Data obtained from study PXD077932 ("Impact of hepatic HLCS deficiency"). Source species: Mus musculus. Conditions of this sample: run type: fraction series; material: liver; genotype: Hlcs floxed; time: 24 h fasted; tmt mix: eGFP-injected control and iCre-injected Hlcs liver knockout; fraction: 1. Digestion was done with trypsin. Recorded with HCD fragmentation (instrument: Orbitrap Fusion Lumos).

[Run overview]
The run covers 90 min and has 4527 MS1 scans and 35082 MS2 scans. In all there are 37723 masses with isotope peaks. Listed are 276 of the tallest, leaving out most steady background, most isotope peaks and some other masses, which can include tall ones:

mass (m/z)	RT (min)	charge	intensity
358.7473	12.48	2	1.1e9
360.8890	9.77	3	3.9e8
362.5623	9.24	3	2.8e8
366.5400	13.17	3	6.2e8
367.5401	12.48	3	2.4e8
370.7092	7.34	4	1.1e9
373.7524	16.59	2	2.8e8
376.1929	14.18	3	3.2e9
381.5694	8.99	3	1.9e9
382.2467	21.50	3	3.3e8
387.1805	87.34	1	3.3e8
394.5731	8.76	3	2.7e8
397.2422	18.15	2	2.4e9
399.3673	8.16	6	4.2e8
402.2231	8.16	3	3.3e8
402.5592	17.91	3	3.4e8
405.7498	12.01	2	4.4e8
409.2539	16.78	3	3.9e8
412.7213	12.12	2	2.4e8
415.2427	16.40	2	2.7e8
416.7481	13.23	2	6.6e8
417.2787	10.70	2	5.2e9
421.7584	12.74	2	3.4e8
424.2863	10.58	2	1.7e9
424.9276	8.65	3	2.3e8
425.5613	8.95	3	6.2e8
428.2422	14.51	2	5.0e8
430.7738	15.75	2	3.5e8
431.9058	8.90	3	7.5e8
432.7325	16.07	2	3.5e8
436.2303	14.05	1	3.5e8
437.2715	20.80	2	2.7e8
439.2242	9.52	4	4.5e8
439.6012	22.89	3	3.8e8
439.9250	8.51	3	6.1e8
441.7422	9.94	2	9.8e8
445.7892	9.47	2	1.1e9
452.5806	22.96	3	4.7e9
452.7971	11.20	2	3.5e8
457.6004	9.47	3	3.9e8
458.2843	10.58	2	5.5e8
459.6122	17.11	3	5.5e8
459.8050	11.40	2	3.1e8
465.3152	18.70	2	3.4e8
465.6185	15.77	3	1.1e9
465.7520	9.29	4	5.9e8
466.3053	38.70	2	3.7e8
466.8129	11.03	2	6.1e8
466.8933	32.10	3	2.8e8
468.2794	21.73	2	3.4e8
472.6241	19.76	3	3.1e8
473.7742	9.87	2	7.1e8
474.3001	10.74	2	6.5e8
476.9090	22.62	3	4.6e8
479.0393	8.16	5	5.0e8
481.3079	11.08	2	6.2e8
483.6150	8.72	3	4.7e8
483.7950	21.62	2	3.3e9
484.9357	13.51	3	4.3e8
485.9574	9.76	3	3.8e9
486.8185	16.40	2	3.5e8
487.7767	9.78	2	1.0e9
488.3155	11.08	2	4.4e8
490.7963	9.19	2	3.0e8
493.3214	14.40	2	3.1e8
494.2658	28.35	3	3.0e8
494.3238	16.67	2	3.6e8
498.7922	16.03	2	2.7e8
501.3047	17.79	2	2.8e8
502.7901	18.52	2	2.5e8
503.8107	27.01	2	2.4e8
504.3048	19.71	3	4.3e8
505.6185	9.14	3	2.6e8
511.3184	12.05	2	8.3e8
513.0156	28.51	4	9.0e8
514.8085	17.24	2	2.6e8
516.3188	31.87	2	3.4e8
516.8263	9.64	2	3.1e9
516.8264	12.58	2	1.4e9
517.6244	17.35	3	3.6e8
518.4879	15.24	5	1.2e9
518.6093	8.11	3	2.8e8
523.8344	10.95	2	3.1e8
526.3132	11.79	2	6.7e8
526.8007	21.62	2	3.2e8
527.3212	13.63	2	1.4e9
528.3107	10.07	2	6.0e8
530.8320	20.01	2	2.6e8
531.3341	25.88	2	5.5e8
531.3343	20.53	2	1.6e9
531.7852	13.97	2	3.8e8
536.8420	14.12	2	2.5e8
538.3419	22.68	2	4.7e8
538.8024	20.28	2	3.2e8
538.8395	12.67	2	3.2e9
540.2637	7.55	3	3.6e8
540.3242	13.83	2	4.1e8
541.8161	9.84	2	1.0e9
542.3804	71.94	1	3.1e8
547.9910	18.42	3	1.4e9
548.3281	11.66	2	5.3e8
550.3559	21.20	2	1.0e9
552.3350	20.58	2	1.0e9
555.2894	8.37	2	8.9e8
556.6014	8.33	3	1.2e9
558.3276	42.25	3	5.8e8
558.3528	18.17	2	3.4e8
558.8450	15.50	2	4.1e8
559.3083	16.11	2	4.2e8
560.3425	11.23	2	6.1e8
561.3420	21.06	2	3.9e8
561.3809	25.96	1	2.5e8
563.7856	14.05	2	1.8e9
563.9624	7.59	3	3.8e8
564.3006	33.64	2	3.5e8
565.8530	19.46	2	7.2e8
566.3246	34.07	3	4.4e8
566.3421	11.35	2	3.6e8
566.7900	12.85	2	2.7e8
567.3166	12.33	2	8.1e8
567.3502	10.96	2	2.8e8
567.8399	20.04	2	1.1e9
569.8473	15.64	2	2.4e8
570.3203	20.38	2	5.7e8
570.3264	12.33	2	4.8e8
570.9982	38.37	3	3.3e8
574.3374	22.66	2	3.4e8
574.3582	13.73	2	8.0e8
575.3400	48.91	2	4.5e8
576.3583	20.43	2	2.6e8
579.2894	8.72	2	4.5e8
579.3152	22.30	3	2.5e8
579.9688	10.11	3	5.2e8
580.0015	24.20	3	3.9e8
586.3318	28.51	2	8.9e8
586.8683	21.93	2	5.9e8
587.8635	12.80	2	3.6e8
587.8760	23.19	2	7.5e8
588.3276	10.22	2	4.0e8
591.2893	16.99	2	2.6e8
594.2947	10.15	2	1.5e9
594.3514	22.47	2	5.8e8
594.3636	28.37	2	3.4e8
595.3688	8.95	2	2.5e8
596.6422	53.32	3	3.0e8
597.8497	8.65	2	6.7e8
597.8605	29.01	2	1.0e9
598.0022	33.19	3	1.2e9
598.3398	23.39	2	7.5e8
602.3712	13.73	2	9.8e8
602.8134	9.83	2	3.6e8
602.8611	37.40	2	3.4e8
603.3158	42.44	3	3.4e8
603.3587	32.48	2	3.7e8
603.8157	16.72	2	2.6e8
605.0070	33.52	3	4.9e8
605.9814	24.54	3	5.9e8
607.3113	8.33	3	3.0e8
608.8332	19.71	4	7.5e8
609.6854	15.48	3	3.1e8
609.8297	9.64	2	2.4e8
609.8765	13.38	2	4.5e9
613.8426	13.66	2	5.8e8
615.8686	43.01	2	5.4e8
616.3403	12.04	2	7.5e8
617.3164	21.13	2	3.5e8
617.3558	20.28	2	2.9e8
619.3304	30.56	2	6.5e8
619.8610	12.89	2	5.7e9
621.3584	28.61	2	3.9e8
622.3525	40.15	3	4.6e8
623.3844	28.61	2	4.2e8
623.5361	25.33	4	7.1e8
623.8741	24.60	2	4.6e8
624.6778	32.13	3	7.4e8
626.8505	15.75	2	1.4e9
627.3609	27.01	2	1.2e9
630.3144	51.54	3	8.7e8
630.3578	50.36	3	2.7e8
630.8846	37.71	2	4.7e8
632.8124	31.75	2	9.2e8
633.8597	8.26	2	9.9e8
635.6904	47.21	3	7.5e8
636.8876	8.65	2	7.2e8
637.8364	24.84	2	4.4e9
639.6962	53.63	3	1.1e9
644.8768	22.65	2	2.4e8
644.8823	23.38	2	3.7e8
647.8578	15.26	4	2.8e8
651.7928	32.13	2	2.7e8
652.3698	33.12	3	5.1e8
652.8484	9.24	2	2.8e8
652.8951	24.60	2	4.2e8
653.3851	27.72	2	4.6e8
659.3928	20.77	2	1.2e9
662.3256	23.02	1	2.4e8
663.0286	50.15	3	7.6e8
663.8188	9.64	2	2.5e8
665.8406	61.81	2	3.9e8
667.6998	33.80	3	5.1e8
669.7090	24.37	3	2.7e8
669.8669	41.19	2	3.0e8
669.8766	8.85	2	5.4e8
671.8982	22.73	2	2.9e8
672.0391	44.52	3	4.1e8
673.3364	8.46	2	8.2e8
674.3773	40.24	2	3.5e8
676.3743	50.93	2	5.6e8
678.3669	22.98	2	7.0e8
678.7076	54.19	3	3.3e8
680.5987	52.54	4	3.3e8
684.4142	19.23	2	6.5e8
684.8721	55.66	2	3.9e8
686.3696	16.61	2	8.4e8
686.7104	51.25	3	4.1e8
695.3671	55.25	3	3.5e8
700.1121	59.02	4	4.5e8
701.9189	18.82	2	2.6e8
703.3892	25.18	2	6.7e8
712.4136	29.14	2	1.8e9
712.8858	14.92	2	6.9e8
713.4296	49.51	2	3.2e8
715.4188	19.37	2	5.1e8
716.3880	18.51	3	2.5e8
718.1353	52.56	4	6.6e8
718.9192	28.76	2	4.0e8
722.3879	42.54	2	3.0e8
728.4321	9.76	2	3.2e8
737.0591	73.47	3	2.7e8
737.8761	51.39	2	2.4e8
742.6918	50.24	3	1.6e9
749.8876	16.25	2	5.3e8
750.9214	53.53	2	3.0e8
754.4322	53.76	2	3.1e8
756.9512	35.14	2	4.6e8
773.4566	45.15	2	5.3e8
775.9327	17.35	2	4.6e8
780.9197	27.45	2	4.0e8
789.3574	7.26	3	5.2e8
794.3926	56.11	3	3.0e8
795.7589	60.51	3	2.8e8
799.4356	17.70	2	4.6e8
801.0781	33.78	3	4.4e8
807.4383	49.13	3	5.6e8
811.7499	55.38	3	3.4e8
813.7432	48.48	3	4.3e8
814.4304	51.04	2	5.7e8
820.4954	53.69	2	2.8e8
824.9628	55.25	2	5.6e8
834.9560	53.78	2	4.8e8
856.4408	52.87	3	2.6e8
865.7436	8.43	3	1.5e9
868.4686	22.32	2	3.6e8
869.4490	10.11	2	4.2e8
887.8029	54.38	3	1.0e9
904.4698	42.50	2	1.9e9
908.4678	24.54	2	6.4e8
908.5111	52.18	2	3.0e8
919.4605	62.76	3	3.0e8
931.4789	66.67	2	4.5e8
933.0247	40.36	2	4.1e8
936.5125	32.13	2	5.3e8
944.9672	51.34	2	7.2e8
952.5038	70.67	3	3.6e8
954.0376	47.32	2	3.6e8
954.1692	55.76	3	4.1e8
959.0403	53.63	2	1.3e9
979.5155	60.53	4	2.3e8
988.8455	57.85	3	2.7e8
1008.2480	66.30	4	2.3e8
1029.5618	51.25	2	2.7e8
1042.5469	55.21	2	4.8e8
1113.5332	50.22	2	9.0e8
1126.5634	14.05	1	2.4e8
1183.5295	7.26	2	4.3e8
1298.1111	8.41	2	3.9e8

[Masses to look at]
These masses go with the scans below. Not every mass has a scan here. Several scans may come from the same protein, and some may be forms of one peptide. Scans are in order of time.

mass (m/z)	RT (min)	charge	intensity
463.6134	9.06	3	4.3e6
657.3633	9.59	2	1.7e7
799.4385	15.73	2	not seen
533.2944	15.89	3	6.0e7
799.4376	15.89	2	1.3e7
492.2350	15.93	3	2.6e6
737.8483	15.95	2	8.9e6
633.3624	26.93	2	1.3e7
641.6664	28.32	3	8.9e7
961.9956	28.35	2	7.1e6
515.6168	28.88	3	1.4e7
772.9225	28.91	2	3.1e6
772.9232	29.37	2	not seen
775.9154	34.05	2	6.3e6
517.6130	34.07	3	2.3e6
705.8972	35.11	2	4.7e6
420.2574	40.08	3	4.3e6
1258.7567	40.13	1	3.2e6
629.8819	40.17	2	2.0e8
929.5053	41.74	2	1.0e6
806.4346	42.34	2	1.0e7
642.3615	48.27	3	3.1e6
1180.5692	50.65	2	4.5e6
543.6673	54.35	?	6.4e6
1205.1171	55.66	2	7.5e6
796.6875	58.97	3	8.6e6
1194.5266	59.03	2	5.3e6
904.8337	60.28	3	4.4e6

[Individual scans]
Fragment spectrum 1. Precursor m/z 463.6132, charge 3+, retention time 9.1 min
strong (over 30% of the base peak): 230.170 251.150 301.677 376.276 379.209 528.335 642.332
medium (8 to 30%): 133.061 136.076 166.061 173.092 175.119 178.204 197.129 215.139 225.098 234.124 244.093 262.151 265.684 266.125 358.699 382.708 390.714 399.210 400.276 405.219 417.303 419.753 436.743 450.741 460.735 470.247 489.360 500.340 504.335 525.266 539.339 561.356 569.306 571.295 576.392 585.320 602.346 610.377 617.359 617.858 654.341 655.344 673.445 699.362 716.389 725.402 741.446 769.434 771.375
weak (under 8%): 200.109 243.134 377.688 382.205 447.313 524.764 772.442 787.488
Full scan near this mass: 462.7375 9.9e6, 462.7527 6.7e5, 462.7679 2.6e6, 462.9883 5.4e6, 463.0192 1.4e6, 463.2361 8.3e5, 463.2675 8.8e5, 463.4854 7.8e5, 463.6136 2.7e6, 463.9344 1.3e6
Shortlist:
1. (+229.16)-RTDNPSIK(+229.16): confident, 98%
From: Coagulation factor V (F5, O88783)
Assignments:
* 230.170 = whole tag
* 301.677 = b3^2
* 358.699 = b4^2
* 376.276 = y1
* 450.741 = b6^2
* 489.360 = y2
* 576.392 = y3
* 585.320 = b3-NH3
* 602.346 = b3
* 673.445 = y4
* 699.362 = b4-NH3
* 716.389 = b4
* 787.488 = y5

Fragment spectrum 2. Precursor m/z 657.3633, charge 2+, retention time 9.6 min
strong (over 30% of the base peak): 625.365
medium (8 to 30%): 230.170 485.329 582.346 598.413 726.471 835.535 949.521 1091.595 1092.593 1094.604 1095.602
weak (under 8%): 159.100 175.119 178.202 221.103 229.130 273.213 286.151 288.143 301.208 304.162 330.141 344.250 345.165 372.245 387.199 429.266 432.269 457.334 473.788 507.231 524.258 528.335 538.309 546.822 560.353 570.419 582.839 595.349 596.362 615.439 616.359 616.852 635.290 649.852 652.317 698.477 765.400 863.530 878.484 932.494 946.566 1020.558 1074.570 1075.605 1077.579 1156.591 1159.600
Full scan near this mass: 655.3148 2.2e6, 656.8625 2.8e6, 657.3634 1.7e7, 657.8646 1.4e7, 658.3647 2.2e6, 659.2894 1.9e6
Shortlist:
1. (+229.16)-AALIQHM(+15.99)ER: confident, 99%
From: Alanine--glyoxylate aminotransferase 2, mitochondrial (Agxt2, Q3UEG6)
Assignments:
* 175.119 = y1
* 230.170 = whole tag
* 273.213 = a1
* 286.151 = y2-H2O
* 301.208 = b1
* 304.162 = y2
* 344.250 = a2
* 372.245 = b2
* 387.199 = y3-CH4SO
* 432.269 = b6^2
* 457.334 = a3
* 485.329 = b3
* 524.258 = y4-CH4SO
* 570.419 = a4
* 598.413 = b4
* 625.365 = prec-CH4SO^2
* 652.317 = y5-CH4SO
* 698.477 = a5
* 726.471 = b5
* 765.400 = y6-CH4SO
* 835.535 = a6
* 863.530 = b6
* 878.484 = y7-CH4SO
* 946.566 = b7-CH4SO
* 949.521 = y8-CH4SO
* 1075.605 = b8-CH4SO

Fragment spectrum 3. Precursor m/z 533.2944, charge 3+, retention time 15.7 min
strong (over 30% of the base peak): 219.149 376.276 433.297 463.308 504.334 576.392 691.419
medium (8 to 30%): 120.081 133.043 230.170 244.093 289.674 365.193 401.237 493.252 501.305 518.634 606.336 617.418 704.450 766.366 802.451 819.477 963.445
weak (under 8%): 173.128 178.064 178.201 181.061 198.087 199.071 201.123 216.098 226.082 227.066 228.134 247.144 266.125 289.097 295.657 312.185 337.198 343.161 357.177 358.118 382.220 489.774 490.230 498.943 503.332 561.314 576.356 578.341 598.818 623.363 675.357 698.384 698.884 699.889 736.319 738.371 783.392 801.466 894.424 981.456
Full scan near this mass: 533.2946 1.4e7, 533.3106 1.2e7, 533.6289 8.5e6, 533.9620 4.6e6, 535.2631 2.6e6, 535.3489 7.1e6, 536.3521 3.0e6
Shortlist:
1. GAVHQLC(+57.02)QSLAGK(+229.16): confident, 99%
From: Dihydropteridine reductase (Qdpr, Q8BVI4)
Assignments:
* 133.043 = immonium C(cam)
* 228.134 = b3
* 230.170 = whole tag
* 337.198 = a4
* 365.193 = b4
* 376.276 = y1
* 433.297 = y2
* 493.252 = b5
* 504.334 = y3
* 578.341 = a6
* 606.336 = b6
* 617.418 = y4
* 704.450 = y5
* 738.371 = a7
* 766.366 = b7
* 894.424 = b8
* 963.445 = b9-H2O
* 981.456 = b9

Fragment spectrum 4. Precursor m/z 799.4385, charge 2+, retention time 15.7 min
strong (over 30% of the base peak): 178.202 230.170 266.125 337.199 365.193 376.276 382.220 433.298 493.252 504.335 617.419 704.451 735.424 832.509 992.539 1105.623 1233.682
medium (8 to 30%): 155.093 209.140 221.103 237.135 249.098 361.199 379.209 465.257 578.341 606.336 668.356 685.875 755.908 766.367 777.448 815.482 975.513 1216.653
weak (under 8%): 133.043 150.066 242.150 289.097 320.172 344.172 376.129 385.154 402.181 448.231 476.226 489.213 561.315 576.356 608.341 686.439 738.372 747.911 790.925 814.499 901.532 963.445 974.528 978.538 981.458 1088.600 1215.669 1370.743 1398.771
Same neutral mass as scan 3, at another charge and at about the same time. Recurring here: that scan's b6, b7, b9, y1, y2, y3, y4 and y5.
Shortlist:
1. GAVHQLC(+57.02)QSLAGK(+229.16): confident, 99%
From: Dihydropteridine reductase (Qdpr, Q8BVI4)
Assignments:
* 133.043 = immonium C(cam)
* 209.140 = VH-CO internal
* 230.170 = whole tag
* 237.135 = VH internal
* 242.150 = QL internal
* 266.125 = HQ internal
* 289.097 = C(+57.02)Q internal
* 337.199 = a4
* 365.193 = b4
* 376.129 = C(+57.02)QS internal
* 376.276 = y1
* 379.209 = HQL internal
* 402.181 = QLC(+57.02) internal
* 433.298 = y2
* 465.257 = a5
* 476.226 = b5-NH3
* 489.213 = LC(+57.02)QS internal
* 493.252 = b5
* 504.335 = y3
* 578.341 = a6
* 606.336 = b6
* 608.341 = y9-H2O^2
* 617.419 = y4
* 685.875 = y10^2
* 686.439 = y5-H2O
* 704.451 = y5
* 738.372 = a7
* 766.367 = b7
* 790.925 = prec-NH3^2
* 814.499 = y6-H2O
* 815.482 = y6-NH3
* 832.509 = y6
* 963.445 = b9-H2O
* 974.528 = y7-H2O
* 975.513 = y7-NH3
* 981.458 = b9
* 992.539 = y7
* 1088.600 = y8-NH3
* 1105.623 = y8
* 1215.669 = y9-H2O
* 1216.653 = y9-NH3
* 1233.682 = y9
* 1370.743 = y10

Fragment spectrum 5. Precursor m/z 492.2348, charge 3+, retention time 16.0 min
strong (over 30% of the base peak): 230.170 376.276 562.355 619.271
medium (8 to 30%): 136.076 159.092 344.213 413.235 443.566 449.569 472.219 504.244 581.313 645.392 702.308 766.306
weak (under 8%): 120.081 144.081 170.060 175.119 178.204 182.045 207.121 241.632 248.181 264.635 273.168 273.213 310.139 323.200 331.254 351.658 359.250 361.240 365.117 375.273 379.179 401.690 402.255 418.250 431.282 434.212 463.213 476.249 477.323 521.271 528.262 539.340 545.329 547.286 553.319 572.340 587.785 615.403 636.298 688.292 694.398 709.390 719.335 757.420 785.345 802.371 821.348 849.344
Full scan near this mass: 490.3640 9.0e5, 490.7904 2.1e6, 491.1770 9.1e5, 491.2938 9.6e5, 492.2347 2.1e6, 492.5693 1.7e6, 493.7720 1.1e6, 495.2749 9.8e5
Shortlist:
1. (+229.16)-NC(+57.02)DM(+15.99)M(+15.99)WK(+229.16): confident, 99%
From: Dihydropteridine reductase (Qdpr, Q8BVI4)
Assignments:
* 159.092 = immonium W
* 230.170 = whole tag
* 273.168 = y2-NH3^2
* 344.213 = b1
* 359.250 = y1-NH3
* 376.276 = y1
* 476.249 = a2
* 504.244 = b2
* 545.329 = y2-NH3
* 562.355 = y2
* 619.271 = b3
* 645.392 = y3-CH4SO
* 702.308 = b4-CH4SO
* 709.390 = y3
* 766.306 = b4
* 849.344 = b5-CH4SO

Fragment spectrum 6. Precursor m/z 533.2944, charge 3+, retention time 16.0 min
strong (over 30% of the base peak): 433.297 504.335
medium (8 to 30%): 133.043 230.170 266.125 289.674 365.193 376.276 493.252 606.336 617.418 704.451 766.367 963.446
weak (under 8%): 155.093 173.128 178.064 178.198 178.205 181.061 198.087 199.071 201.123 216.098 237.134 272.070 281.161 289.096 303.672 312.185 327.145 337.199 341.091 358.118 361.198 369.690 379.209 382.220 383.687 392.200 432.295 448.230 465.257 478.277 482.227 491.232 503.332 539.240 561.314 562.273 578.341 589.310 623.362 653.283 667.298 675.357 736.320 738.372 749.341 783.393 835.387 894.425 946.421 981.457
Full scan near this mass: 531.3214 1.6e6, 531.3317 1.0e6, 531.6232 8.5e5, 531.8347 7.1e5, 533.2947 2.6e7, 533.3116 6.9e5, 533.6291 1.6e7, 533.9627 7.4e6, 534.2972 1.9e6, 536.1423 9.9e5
The same precursor as scan 3 and at about the same time. Recurring here: that scan's b7, b8, b9, y1, y2, y3, y4 and y5.
Shortlist:
1. GAVHQLC(+57.02)QSLAGK(+229.16): confident, 99%
From: Dihydropteridine reductase (Qdpr, Q8BVI4)
Assignments:
* 133.043 = immonium C(cam)
* 173.128 = SL-CO internal
* 198.087 = QS-H2O internal
* 201.123 = SL internal
* 216.098 = QS internal
* 230.170 = whole tag
* 237.134 = VH internal
* 266.125 = HQ internal
* 289.096 = C(+57.02)Q internal
* 303.672 = b6^2
* 337.199 = a4
* 365.193 = b4
* 376.276 = y1
* 379.209 = HQL internal
* 383.687 = b7^2
* 433.297 = y2
* 465.257 = a5
* 478.277 = VHQL internal
* 482.227 = b9-H2O^2
* 491.232 = b9^2
* 493.252 = b5
* 504.335 = y3
* 539.240 = HQLC(+57.02) internal
* 578.341 = a6
* 589.310 = b6-NH3
* 606.336 = b6
* 617.418 = y4
* 704.451 = y5
* 738.372 = a7
* 749.341 = b7-NH3
* 766.367 = b7
* 894.425 = b8
* 963.446 = b9-H2O
* 981.457 = b9

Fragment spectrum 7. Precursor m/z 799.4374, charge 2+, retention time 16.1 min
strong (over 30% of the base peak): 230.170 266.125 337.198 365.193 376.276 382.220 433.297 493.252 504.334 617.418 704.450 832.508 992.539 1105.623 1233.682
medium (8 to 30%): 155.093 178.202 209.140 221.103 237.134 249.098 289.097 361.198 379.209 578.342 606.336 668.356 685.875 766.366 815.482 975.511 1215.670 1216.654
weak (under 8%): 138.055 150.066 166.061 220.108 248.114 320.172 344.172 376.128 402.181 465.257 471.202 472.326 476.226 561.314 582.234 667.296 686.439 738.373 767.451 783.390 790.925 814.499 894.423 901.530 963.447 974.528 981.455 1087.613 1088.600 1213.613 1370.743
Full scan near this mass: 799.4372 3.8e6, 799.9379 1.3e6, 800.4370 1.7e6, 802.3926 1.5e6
The same neutral mass as scan 3, at another charge and at about the same time. Shared peaks include scan 3's b7, b8, b9, y1, y2, y3, y4 and y5.
Shortlist:
1. GAVHQLC(+57.02)QSLAGK(+229.16): confident, 99%
From: Dihydropteridine reductase (Qdpr, Q8BVI4)
Assignments:
* 209.140 = VH-CO internal
* 230.170 = whole tag
* 237.134 = VH internal
* 266.125 = HQ internal
* 289.097 = C(+57.02)Q internal
* 337.198 = a4
* 365.193 = b4
* 376.128 = C(+57.02)QS internal
* 376.276 = y1
* 379.209 = HQL internal
* 402.181 = QLC(+57.02) internal
* 433.297 = y2
* 465.257 = a5
* 476.226 = b5-NH3
* 493.252 = b5
* 504.334 = y3
* 578.342 = a6
* 606.336 = b6
* 617.418 = y4
* 685.875 = y10^2
* 686.439 = y5-H2O
* 704.450 = y5
* 738.373 = a7
* 766.366 = b7
* 790.925 = prec-NH3^2
* 814.499 = y6-H2O
* 815.482 = y6-NH3
* 832.508 = y6
* 894.423 = b8
* 963.447 = b9-H2O
* 974.528 = y7-H2O
* 975.511 = y7-NH3
* 981.455 = b9
* 992.539 = y7
* 1087.613 = y8-H2O
* 1088.600 = y8-NH3
* 1105.623 = y8
* 1215.670 = y9-H2O
* 1216.654 = y9-NH3
* 1233.682 = y9
* 1370.743 = y10

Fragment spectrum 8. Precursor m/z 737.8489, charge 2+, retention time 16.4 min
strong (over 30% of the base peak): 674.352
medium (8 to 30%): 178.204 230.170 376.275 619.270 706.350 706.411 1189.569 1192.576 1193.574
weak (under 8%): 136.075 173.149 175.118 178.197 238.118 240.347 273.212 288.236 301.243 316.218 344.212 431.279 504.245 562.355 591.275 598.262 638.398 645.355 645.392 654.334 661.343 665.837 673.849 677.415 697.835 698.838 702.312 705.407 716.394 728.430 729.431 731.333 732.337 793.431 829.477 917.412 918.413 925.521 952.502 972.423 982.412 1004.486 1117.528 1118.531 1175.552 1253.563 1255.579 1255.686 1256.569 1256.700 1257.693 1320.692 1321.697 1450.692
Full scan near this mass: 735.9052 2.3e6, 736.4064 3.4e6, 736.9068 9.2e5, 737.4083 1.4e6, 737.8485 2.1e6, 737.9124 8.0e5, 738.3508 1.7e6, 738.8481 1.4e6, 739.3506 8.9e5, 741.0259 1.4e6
The same neutral mass as scan 5, in a different charge state and at about the same time. The peaks in common include scan 5's b1, b2, b3, y1 and y2.
Shortlist:
1. (+229.16)-NC(+57.02)DM(+15.99)M(+15.99)WK(+229.16): probable, 90%
From: Dihydropteridine reductase (Qdpr, Q8BVI4)
Assignments:
* 230.170 = whole tag
* 316.218 = a1
* 344.212 = b1
* 376.275 = y1
* 504.245 = b2
* 562.355 = y2
* 591.275 = a3
* 619.270 = b3
* 645.392 = y3-CH4SO
* 702.312 = b4-CH4SO

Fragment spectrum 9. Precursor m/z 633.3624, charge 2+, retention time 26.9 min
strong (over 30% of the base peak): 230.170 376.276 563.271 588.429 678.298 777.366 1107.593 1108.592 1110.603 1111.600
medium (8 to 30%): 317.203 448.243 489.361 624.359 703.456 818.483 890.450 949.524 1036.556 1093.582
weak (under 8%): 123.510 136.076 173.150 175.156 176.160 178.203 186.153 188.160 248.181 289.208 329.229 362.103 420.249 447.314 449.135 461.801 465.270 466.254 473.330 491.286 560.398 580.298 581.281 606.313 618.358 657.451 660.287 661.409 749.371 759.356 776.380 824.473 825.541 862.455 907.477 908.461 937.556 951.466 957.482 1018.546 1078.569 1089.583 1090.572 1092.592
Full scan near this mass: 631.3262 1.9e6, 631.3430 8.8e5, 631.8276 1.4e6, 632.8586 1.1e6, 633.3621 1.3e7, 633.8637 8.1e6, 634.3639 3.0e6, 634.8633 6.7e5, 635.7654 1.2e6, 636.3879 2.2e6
Shortlist:
1. (+229.16)-SMDDVIK(+229.16): confident, 99%
From: Aldehyde dehydrogenase, cytosolic 1 (Aldh1a7, O35945)
Assignments:
* 230.170 = whole tag
* 289.208 = a1
* 317.203 = b1
* 362.103 = MDD internal
* 376.276 = y1
* 420.249 = a2
* 448.243 = b2
* 489.361 = y2
* 563.271 = b3
* 588.429 = y3
* 624.359 = prec-H2O^2
* 660.287 = b4-H2O
* 678.298 = b4
* 703.456 = y4
* 749.371 = a5
* 759.356 = b5-H2O
* 777.366 = b5
* 818.483 = y5
* 862.455 = a6
* 890.450 = b6
* 949.524 = y6

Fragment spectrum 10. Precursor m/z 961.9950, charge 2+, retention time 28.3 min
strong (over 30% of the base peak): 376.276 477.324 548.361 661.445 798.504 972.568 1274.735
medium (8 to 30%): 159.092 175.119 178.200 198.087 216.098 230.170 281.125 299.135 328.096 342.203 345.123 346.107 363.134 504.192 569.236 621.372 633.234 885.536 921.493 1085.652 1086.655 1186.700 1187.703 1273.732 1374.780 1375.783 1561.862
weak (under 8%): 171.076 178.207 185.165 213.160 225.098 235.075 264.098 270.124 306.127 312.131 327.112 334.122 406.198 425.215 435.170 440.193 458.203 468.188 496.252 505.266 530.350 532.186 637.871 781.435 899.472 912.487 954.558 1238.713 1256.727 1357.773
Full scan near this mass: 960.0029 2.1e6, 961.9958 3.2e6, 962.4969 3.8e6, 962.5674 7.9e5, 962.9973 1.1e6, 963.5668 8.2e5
Shortlist:
1. QSM(+15.99)WTSTISSHLATK(+229.16): confident, 99%
From: Dihydropteridine reductase (Qdpr, Q8BVI4)
Assignments:
* 159.092 = immonium W
* 198.087 = b2-H2O
* 216.098 = b2
* 225.098 = SH internal
* 230.170 = whole tag
* 235.075 = SM(+15.99) internal
* 299.135 = b3-CH4SO
* 306.127 = M(+15.99)W-CO internal
* 312.131 = SSH internal
* 334.122 = M(+15.99)W internal
* 345.123 = b3-H2O
* 346.107 = b3-NH3
* 363.134 = b3
* 376.276 = y1
* 425.215 = ISSH internal
* 435.170 = M(+15.99)WT internal
* 477.324 = y2
* 530.350 = y3-H2O
* 532.186 = b4-NH3
* 548.361 = y3
* 633.234 = b5-NH3
* 661.445 = y4
* 798.504 = y5
* 885.536 = y6
* 954.558 = y7-H2O
* 972.568 = y7
* 1085.652 = y8
* 1086.655 = y8 13C
* 1186.700 = y9
* 1273.732 = y10
* 1374.780 = y11

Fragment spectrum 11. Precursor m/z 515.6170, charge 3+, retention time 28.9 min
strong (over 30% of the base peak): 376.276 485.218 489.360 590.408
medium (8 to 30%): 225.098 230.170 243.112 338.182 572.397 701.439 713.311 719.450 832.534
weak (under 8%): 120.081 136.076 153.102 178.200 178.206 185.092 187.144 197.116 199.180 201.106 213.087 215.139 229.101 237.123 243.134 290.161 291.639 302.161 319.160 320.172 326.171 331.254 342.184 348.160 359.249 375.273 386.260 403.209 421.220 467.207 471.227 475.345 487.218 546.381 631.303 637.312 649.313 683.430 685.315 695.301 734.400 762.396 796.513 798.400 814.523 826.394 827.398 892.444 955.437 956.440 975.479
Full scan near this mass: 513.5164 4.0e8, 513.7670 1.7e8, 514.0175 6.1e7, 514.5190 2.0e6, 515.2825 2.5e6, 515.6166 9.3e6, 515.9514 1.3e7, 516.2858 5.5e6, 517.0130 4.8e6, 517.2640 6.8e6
Shortlist:
1. HSLM(+15.99)PMLETLK(+229.16): confident, 99%
From: Apolipoprotein A-I (Apoa1, Q00623)
Assignments:
* 187.144 = TL-CO internal
* 201.106 = PM-CO internal
* 215.139 = TL internal
* 225.098 = b2
* 229.101 = PM internal
* 230.170 = whole tag
* 243.112 = b4^2
* 243.134 = LE internal
* 291.639 = b5^2
* 320.172 = b3-H2O
* 338.182 = b3
* 342.184 = PML internal
* 348.160 = SLM(+15.99) internal
* 359.249 = y1-NH3
* 376.276 = y1
* 421.220 = b4-CH4SO
* 467.207 = b4-H2O
* 471.227 = PMLE internal
* 485.218 = b4
* 489.360 = y2
* 572.397 = y3-H2O
* 590.408 = y3
* 649.313 = b6-CH4SO
* 685.315 = a6
* 695.301 = b6-H2O
* 701.439 = y4-H2O
* 713.311 = b6
* 719.450 = y4
* 762.396 = b7-CH4SO
* 798.400 = a7
* 814.523 = y5-H2O
* 826.394 = b7
* 832.534 = y5
* 955.437 = b8
* 956.440 = b8 13C

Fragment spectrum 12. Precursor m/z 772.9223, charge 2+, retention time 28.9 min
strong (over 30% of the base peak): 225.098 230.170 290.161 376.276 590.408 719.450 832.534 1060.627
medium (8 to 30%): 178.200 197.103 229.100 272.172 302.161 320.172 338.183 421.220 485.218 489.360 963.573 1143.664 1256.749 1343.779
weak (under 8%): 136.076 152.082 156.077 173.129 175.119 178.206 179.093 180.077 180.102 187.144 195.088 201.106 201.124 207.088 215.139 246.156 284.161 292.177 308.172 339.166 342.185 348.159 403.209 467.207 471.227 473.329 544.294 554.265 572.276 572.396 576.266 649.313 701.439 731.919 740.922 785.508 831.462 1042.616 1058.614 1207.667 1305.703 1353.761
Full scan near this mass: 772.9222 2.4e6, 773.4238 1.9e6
Same neutral mass as scan 11, at another charge and at about the same time. The peaks in common include scan 11's b2, b3, b4, y1, y2, y3, y4 and y5.
Shortlist:
1. HSLM(+15.99)PMLETLK(+229.16): confident, 99%
From: Apolipoprotein A-I (Apoa1, Q00623)
Assignments:
* 173.129 = SL-CO internal
* 187.144 = TL-CO internal
* 197.103 = a2
* 201.106 = PM-CO internal
* 201.124 = SL internal
* 207.088 = b2-H2O
* 215.139 = TL internal
* 225.098 = b2
* 229.100 = PM internal
* 230.170 = whole tag
* 320.172 = b3-H2O
* 338.183 = b3
* 342.185 = PML internal
* 348.159 = SLM(+15.99) internal
* 376.276 = y1
* 421.220 = b4-CH4SO
* 467.207 = b4-H2O
* 471.227 = PMLE internal
* 485.218 = b4
* 489.360 = y2
* 572.276 = PMLET internal
* 572.396 = y3-H2O
* 590.408 = y3
* 649.313 = b6-CH4SO
* 701.439 = y4-H2O
* 719.450 = y4
* 740.922 = prec-CH4SO^2
* 832.534 = y5
* 963.573 = y6
* 1042.616 = y7-H2O
* 1060.627 = y7
* 1143.664 = y8-CH4SO
* 1207.667 = y8
* 1256.749 = y9-CH4SO
* 1343.779 = y10-CH4SO

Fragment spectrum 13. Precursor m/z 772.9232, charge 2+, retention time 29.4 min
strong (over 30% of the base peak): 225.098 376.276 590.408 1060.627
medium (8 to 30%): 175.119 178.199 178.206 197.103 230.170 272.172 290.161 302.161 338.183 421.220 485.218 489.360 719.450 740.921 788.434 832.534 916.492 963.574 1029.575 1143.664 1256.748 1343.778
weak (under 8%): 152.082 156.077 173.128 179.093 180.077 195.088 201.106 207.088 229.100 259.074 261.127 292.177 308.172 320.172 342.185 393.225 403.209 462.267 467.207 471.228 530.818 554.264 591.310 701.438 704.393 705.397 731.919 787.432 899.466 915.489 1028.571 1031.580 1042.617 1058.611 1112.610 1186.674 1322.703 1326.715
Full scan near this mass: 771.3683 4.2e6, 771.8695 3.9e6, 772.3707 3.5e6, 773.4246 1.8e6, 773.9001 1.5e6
The same precursor as scan 12 and at about the same time. The peaks in common include scan 12's b4, y1, y2, y3, y4, y5, y6 and y7.
Shortlist:
1. HSLM(+15.99)PMLETLK(+229.16): confident, 99%
From: Apolipoprotein A-I (Apoa1, Q00623)
Assignments:
* 197.103 = a2
* 201.106 = PM-CO internal
* 207.088 = b2-H2O
* 225.098 = b2
* 229.100 = PM internal
* 230.170 = whole tag
* 261.127 = LM(+15.99) internal
* 320.172 = b3-H2O
* 338.183 = b3
* 342.185 = PML internal
* 376.276 = y1
* 421.220 = b4-CH4SO
* 467.207 = b4-H2O
* 471.228 = PMLE internal
* 485.218 = b4
* 489.360 = y2
* 530.818 = y7^2
* 590.408 = y3
* 701.438 = y4-H2O
* 704.393 = y10^2
* 719.450 = y4
* 740.921 = prec-CH4SO^2
* 832.534 = y5
* 963.574 = y6
* 1042.617 = y7-H2O
* 1060.627 = y7
* 1143.664 = y8-CH4SO
* 1256.748 = y9-CH4SO
* 1343.778 = y10-CH4SO

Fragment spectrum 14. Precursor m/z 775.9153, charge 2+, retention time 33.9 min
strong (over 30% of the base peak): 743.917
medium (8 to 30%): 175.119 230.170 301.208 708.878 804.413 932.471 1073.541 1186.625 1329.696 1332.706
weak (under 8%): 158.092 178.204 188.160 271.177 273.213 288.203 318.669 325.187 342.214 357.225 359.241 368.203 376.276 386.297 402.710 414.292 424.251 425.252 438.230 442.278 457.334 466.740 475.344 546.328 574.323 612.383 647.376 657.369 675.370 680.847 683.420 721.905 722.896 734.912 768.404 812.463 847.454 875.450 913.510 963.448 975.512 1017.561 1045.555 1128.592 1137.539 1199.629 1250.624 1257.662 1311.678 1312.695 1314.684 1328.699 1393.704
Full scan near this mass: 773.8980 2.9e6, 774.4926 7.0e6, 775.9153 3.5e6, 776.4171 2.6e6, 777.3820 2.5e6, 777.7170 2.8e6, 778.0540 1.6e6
Shortlist:
1. (+229.16)-AIC(+57.02)TEAGLM(+15.99)ALR: confident, 99%
From: 26S proteasome regulatory subunit 4 (Psmc1, P62192)
Assignments:
* 158.092 = y1-NH3
* 175.119 = y1
* 230.170 = whole tag
* 271.177 = y2-NH3
* 273.213 = a1
* 288.203 = y2
* 301.208 = b1
* 342.214 = y3-NH3
* 359.241 = y3
* 386.297 = a2
* 414.292 = b2
* 442.278 = y4-CH4SO
* 546.328 = a3
* 574.323 = b3
* 612.383 = y6-CH4SO
* 647.376 = a4
* 675.370 = b4
* 683.420 = y7-CH4SO
* 743.917 = prec-CH4SO^2
* 804.413 = b5
* 812.463 = y8-CH4SO
* 847.454 = a6
* 875.450 = b6
* 913.510 = y9-CH4SO
* 932.471 = b7
* 1017.561 = a8
* 1045.555 = b8
* 1073.541 = y10-CH4SO
* 1128.592 = b9-CH4SO
* 1137.539 = y10
* 1186.625 = y11-CH4SO
* 1199.629 = b10-CH4SO
* 1250.624 = y11

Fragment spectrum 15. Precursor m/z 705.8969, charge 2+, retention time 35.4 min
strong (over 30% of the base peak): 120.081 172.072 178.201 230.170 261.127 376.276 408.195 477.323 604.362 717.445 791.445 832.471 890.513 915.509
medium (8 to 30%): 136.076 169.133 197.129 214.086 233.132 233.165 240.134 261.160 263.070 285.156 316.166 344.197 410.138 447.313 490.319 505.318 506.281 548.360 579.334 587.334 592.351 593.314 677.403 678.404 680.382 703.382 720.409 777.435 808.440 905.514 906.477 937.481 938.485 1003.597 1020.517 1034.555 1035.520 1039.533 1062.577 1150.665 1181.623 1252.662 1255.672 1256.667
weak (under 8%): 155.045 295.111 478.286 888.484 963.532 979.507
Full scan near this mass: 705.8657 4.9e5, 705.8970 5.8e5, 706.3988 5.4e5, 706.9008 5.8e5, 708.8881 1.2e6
Shortlist:
1. (+229.16)-FESLAEEK(+229.16): confident, 99%
From: Hematopoietic lineage cell-specific protein (Hcls1, P49710)
Assignments:
* 120.081 = immonium F
* 230.170 = whole tag
* 344.197 = y4-H2O^2
* 376.276 = y1
* 478.286 = a2
* 505.318 = y2
* 506.281 = b2
* 593.314 = b3
* 777.435 = b5
* 905.514 = y6
* 906.477 = b6
* 1034.555 = y7
* 1035.520 = b7

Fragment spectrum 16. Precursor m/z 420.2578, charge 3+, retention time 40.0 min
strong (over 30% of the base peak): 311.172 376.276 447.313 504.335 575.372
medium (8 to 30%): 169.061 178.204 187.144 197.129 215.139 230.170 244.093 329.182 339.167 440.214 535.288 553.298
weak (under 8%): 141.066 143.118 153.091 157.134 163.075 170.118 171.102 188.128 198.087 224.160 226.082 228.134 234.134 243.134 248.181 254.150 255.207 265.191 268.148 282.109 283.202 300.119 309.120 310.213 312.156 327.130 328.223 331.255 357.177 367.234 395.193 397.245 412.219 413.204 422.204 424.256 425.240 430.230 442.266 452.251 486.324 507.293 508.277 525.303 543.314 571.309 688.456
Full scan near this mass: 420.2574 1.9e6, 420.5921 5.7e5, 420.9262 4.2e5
Shortlist:
1. EGGLLTLAGAK(+229.16): confident, 99%
From: Dihydropteridine reductase (Qdpr, Q8BVI4)
Assignments:
* 169.061 = b2-H2O
* 187.144 = LT-CO internal
* 197.129 = LT-H2O internal
* 215.139 = LT internal
* 224.160 = y2^2
* 226.082 = b3-H2O
* 228.134 = GGL internal
* 230.170 = whole tag
* 244.093 = b3
* 310.213 = LLT-H2O internal
* 328.223 = LLT internal
* 329.182 = a4
* 339.167 = b4-H2O
* 357.177 = b4
* 376.276 = y1
* 447.313 = y2
* 452.251 = b5-H2O
* 486.324 = y3-H2O
* 504.335 = y3
* 543.314 = a6
* 553.298 = b6-H2O
* 571.309 = b6
* 575.372 = y4
* 688.456 = y5

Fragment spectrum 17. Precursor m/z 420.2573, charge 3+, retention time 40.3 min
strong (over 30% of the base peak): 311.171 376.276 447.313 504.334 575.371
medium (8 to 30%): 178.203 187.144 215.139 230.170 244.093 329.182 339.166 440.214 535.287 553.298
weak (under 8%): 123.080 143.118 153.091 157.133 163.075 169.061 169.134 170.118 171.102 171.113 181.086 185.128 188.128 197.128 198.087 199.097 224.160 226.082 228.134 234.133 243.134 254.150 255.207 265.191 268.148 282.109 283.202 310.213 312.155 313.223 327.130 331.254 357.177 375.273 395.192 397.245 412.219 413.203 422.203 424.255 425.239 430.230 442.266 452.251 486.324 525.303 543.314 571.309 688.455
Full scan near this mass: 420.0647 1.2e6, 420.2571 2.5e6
Same precursor as scan 16 and at about the same time. The peaks in common include that scan's b4, b6, y1, y2, y2^2, y3, y4 and y5.
Shortlist:
1. EGGLLTLAGAK(+229.16): confident, 99%
From: Dihydropteridine reductase (Qdpr, Q8BVI4)
Assignments:
* 143.118 = GL-CO internal
* 157.133 = LA-CO internal
* 169.061 = b2-H2O
* 171.113 = GL internal
* 185.128 = LA internal
* 187.144 = LT-CO internal
* 197.128 = LT-H2O internal
* 215.139 = LT internal
* 224.160 = y2^2
* 226.082 = b3-H2O
* 228.134 = GGL internal
* 230.170 = whole tag
* 244.093 = b3
* 329.182 = a4
* 339.166 = b4-H2O
* 357.177 = b4
* 376.276 = y1
* 447.313 = y2
* 452.251 = b5-H2O
* 486.324 = y3-H2O
* 504.334 = y3
* 543.314 = a6
* 553.298 = b6-H2O
* 571.309 = b6
* 575.371 = y4
* 688.455 = y5

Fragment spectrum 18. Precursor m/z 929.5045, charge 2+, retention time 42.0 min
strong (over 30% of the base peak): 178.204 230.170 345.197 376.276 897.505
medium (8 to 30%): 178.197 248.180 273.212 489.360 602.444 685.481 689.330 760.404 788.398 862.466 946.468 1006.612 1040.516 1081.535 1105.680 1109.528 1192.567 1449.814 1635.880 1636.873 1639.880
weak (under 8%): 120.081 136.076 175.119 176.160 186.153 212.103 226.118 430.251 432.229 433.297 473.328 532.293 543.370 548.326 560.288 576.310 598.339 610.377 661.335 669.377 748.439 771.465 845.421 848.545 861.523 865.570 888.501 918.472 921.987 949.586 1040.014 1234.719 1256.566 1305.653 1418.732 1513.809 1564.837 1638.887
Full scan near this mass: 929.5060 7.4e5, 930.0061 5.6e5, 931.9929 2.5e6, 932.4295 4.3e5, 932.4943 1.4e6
Shortlist:
1. (+229.16)-N(+0.98)SQEVGTYM(+15.99)LLK(+229.16): confident, 99%
From: Alanine--glyoxylate aminotransferase 2, mitochondrial (Agxt2, Q3UEG6)
Assignments:
* 136.076 = immonium Y
* 230.170 = whole tag
* 345.197 = b1
* 376.276 = y1
* 432.229 = b2
* 489.360 = y2
* 532.293 = a3
* 560.288 = b3
* 602.444 = y3
* 661.335 = a4
* 685.481 = y4-CH4SO
* 689.330 = b4
* 760.404 = a5
* 788.398 = b5
* 845.421 = b6
* 848.545 = y5-CH4SO
* 897.505 = prec-CH4SO^2
* 918.472 = a7
* 946.468 = b7
* 949.586 = y6-CH4SO
* 1006.612 = y7-CH4SO
* 1081.535 = a8
* 1105.680 = y8-CH4SO
* 1109.528 = b8
* 1192.567 = b9-CH4SO
* 1234.719 = y9-CH4SO
* 1256.566 = b9
* 1305.653 = b10-CH4SO
* 1418.732 = b11-CH4SO
* 1449.814 = y11-CH4SO
* 1513.809 = y11

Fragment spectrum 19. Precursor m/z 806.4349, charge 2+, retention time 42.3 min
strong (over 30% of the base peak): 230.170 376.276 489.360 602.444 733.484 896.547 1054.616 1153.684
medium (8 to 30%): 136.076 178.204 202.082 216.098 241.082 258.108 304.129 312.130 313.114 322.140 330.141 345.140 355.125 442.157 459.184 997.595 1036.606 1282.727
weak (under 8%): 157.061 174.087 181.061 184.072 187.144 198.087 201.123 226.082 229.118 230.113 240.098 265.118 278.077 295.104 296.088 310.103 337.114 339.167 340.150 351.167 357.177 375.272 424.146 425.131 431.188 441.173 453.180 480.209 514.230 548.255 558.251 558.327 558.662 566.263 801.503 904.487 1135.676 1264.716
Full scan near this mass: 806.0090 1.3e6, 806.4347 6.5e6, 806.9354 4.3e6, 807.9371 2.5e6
Against scan 18, the neutral mass is about 246.14 Da lighter. Recurring here: scan 18's y1, y2 and y3.
Shortlist:
1. NSQEVGTYMLLK(+229.16): confident, 99%
From: Alanine--glyoxylate aminotransferase 2, mitochondrial (Agxt2, Q3UEG6)
Assignments:
* 136.076 = immonium Y
* 174.087 = a2
* 184.072 = b2-H2O
* 198.087 = SQ-H2O internal
* 201.123 = EV-CO internal
* 202.082 = b2
* 216.098 = SQ internal
* 229.118 = EV internal
* 230.113 = QE-CO internal
* 230.170 = whole tag
* 240.098 = QE-H2O internal
* 258.108 = QE internal
* 265.118 = TY internal
* 304.129 = GTY-H2O internal
* 312.130 = b3-H2O
* 313.114 = b3-NH3
* 322.140 = GTY internal
* 330.141 = b3
* 339.167 = QEV-H2O internal
* 345.140 = SQE internal
* 357.177 = QEV internal
* 376.276 = y1
* 431.188 = a4
* 441.173 = b4-H2O
* 442.157 = b4-NH3
* 453.180 = GTYM internal
* 459.184 = b4
* 489.360 = y2
* 558.251 = b5
* 602.444 = y3
* 733.484 = y4
* 896.547 = y5
* 997.595 = y6
* 1036.606 = y7-H2O
* 1054.616 = y7
* 1135.676 = y8-H2O
* 1153.684 = y8
* 1264.716 = y9-H2O
* 1282.727 = y9

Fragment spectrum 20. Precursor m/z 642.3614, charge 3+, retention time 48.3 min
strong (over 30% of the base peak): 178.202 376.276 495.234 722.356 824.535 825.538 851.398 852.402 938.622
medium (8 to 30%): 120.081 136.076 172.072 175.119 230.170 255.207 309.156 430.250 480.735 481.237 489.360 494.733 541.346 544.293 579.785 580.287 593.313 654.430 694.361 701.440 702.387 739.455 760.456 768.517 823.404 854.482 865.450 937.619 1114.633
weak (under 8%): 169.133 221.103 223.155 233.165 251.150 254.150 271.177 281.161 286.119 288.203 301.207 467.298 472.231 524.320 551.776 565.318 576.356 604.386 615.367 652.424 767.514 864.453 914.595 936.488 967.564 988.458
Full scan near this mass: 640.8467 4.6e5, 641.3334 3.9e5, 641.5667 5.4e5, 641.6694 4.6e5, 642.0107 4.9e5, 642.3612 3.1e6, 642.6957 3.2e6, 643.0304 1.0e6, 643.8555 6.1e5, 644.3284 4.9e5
Shortlist:
1. (+229.16)-AEYEEHLGILGPVIR: confident, 99%
From: Coagulation factor V (F5, O88783)
Assignments:
* 136.076 = immonium Y
* 175.119 = y1
* 230.170 = whole tag
* 254.150 = GPV internal
* 271.177 = y5^2
* 288.203 = y2
* 301.207 = b1
* 430.250 = b2
* 467.298 = y4-NH3
* 494.733 = b6^2
* 524.320 = y5-NH3
* 541.346 = y5
* 565.318 = a3
* 579.785 = b8^2
* 593.313 = b3
* 654.430 = y6
* 694.361 = a4
* 722.356 = b4
* 767.514 = y7
* 823.404 = a5
* 824.535 = y8
* 825.538 = y8 13C
* 851.398 = b5
* 852.402 = b5 13C
* 937.619 = y9
* 988.458 = b6

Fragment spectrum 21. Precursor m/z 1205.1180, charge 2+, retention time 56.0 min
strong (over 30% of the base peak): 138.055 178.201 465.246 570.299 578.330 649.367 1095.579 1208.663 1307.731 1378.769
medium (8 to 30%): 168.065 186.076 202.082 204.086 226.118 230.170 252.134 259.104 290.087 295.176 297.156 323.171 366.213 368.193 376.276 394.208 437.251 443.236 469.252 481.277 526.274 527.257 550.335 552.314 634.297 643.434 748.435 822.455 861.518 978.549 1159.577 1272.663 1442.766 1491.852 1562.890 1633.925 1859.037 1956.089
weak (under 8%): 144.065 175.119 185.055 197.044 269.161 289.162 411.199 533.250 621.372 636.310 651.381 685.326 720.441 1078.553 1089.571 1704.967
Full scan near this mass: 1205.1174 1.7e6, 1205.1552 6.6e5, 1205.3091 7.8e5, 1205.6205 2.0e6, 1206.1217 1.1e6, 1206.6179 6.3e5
Shortlist:
1. NSGMPPGAAAIAVLPVTLDTPM(+15.99)NR: likely, 80%
From: Dihydropteridine reductase (Qdpr, Q8BVI4), if the peptide is right
Assignments:
* 175.119 = y1
* 185.055 = b2-NH3
* 202.082 = b2
* 259.104 = b3
* 289.162 = y2
* 469.252 = y4-CH4SO
* 533.250 = y4
* 570.299 = y5-CH4SO
* 634.297 = y5
* 685.326 = y6-CH4SO
* 1095.579 = y22-H2O^2
* 1159.577 = y10
* 1208.663 = y11-CH4SO
* 1272.663 = y11
* 1307.731 = y12-CH4SO
* 1378.769 = y13-CH4SO
* 1442.766 = y13
* 1491.852 = y14-CH4SO
* 1562.890 = y15-CH4SO
* 1633.925 = y16-CH4SO
* 1704.967 = y17-CH4SO
* 1859.037 = y19-CH4SO
* 1956.089 = y20-CH4SO

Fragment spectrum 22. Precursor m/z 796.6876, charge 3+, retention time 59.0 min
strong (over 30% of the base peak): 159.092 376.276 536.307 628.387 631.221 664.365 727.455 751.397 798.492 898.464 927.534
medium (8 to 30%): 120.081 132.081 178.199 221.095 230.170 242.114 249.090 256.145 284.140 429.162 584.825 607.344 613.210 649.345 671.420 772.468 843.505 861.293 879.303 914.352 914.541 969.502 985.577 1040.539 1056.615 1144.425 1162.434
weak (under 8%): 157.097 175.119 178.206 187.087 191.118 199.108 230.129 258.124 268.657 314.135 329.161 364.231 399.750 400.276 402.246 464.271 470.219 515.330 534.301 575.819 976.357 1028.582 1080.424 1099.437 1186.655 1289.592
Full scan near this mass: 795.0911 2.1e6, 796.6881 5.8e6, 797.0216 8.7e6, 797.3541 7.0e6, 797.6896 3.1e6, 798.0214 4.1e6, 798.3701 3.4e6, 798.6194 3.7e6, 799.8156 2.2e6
Shortlist:
1. M(+15.99)TPTDDSDPWWAAFSGAC(+57.02)K(+229.16): confident, 99%
From: Aminoacylase-1 (Acy1, Q99JW2)
Assignments:
* 120.081 = immonium F
* 159.092 = immonium W
* 199.108 = TP internal
* 221.095 = a2
* 230.129 = WA-CO internal
* 230.170 = whole tag
* 249.090 = b2
* 256.145 = PW-CO internal
* 258.124 = WA internal
* 268.657 = y2^2
* 284.140 = PW internal
* 314.135 = PTD internal
* 329.161 = WAA internal
* 376.276 = y1
* 429.162 = PTDD internal
* 470.219 = PWW internal
* 536.307 = y2
* 607.344 = y3
* 631.221 = PTDDSD internal
* 664.365 = y4
* 751.397 = y5
* 861.293 = b8-H2O
* 879.303 = b8
* 898.464 = y6
* 969.502 = y7
* 976.357 = b9
* 1040.539 = y8
* 1144.425 = b10-H2O
* 1162.434 = b10

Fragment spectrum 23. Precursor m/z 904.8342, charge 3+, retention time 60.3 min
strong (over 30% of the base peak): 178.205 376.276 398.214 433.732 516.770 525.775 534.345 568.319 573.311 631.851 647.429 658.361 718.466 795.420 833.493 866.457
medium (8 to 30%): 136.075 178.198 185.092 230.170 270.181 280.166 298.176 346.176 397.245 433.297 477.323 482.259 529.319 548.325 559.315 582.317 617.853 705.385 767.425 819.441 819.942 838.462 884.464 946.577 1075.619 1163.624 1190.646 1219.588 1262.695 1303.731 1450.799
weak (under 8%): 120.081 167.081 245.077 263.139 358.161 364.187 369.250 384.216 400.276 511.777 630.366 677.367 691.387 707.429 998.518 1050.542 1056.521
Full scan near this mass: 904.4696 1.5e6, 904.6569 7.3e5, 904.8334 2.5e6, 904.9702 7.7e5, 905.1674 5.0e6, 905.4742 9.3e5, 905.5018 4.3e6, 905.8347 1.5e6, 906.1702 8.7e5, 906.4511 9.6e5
Shortlist:
1. (+229.16)-VAEEHAPSIVFIDEIDAIGTK(+229.16): confident, 99%
From: 26S proteasome regulatory subunit 4 (Psmc1, P62192)
Assignments:
* 120.081 = immonium F
* 167.081 = PS-H2O internal
* 185.092 = PS internal
* 230.170 = whole tag
* 245.077 = DE internal
* 280.166 = PSI-H2O internal
* 298.176 = PSI internal
* 358.161 = IDE internal
* 376.276 = y1
* 397.245 = PSIV internal
* 398.214 = b5^2
* 400.276 = b2
* 433.732 = b6^2
* 477.323 = y2
* 482.259 = b7^2
* 516.770 = b8-H2O^2
* 525.775 = b8^2
* 529.319 = b3
* 534.345 = y3
* 573.311 = b9-H2O^2
* 582.317 = b9^2
* 630.366 = a4
* 631.851 = b10^2
* 647.429 = y4
* 658.361 = b4
* 705.385 = b11^2
* 718.466 = y5
* 767.425 = a5
* 795.420 = b5
* 819.441 = b13^2
* 819.942 = b13^2 13C
* 833.493 = y6
* 838.462 = a6
* 866.457 = b6
* 946.577 = y7
* 1050.542 = b8
* 1075.619 = y8
* 1163.624 = b9
* 1190.646 = y9
* 1262.695 = b10
* 1303.731 = y10
* 1450.799 = y11

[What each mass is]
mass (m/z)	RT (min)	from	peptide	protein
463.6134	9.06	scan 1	(+229.16)-RTDNPSIK(+229.16)	F5
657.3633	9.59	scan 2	(+229.16)-AALIQHM(+15.99)ER	Agxt2
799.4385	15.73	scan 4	GAVHQLC(+57.02)QSLAGK(+229.16)	Qdpr
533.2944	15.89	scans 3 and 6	GAVHQLC(+57.02)QSLAGK(+229.16)	Qdpr
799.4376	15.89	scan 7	GAVHQLC(+57.02)QSLAGK(+229.16)	Qdpr
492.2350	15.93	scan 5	(+229.16)-NC(+57.02)DM(+15.99)M(+15.99)WK(+229.16)	Qdpr
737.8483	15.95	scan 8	(+229.16)-NC(+57.02)DM(+15.99)M(+15.99)WK(+229.16)	Qdpr
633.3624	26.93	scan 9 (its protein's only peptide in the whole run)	(+229.16)-SMDDVIK(+229.16)	Aldh1a7 (rests on one peptide)
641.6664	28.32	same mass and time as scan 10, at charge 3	QSM(+15.99)WTSTISSHLATK(+229.16)	Qdpr
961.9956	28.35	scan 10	QSM(+15.99)WTSTISSHLATK(+229.16)	Qdpr
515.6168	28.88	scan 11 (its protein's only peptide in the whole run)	HSLM(+15.99)PMLETLK(+229.16)	Apoa1 (rests on one peptide)
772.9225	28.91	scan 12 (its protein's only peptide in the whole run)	HSLM(+15.99)PMLETLK(+229.16)	Apoa1 (rests on one peptide)
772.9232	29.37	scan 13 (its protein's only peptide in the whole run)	HSLM(+15.99)PMLETLK(+229.16)	Apoa1 (rests on one peptide)
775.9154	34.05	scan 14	(+229.16)-AIC(+57.02)TEAGLM(+15.99)ALR	Psmc1
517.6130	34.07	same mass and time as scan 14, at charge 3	(+229.16)-AIC(+57.02)TEAGLM(+15.99)ALR	Psmc1
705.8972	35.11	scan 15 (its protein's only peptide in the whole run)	(+229.16)-FESLAEEK(+229.16)	Hcls1 (rests on one peptide)
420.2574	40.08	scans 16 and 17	EGGLLTLAGAK(+229.16)	Qdpr
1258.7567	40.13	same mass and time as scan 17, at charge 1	EGGLLTLAGAK(+229.16)	Qdpr
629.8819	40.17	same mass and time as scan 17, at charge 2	EGGLLTLAGAK(+229.16)	Qdpr
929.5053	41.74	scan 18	(+229.16)-N(+0.98)SQEVGTYM(+15.99)LLK(+229.16)	Agxt2
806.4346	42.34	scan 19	NSQEVGTYMLLK(+229.16)	Agxt2
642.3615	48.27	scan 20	(+229.16)-AEYEEHLGILGPVIR	F5
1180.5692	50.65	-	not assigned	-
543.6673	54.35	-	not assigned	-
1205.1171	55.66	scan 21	NSGMPPGAAAIAVLPVTLDTPM(+15.99)NR (uncertain)	Qdpr, if the peptide is right
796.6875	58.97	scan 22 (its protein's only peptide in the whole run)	M(+15.99)TPTDDSDPWWAAFSGAC(+57.02)K(+229.16)	Acy1 (rests on one peptide)
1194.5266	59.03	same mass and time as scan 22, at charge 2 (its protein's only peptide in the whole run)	M(+15.99)TPTDDSDPWWAAFSGAC(+57.02)K(+229.16)	Acy1 (rests on one peptide)
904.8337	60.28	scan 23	(+229.16)-VAEEHAPSIVFIDEIDAIGTK(+229.16)	Psmc1

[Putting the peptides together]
- Scans 1 and 20: 2 peptides of Coagulation factor V (F5, O88783). These scans cover residues 406-413 and 1595-1609 of its 2183 residues.
- Scans 2, 18 and 19: 2 peptides of Alanine--glyoxylate aminotransferase 2, mitochondrial (Agxt2, Q3UEG6). These scans cover residues 405-416 and 502-510 of its 513 residues.
- Scans 3, 4, 5, 6, 7, 8, 10, 16 and 17: 4 peptides of Dihydropteridine reductase (Qdpr, Q8BVI4). These scans cover residues 100-121, 125-135 and 152-164 of its 241 residues. Scan 21 may belong here too.
- Scans 14 and 23: 2 peptides of 26S proteasome regulatory subunit 4 (Psmc1, P62192). These scans cover residues 273-293 and 397-408 of its 440 residues.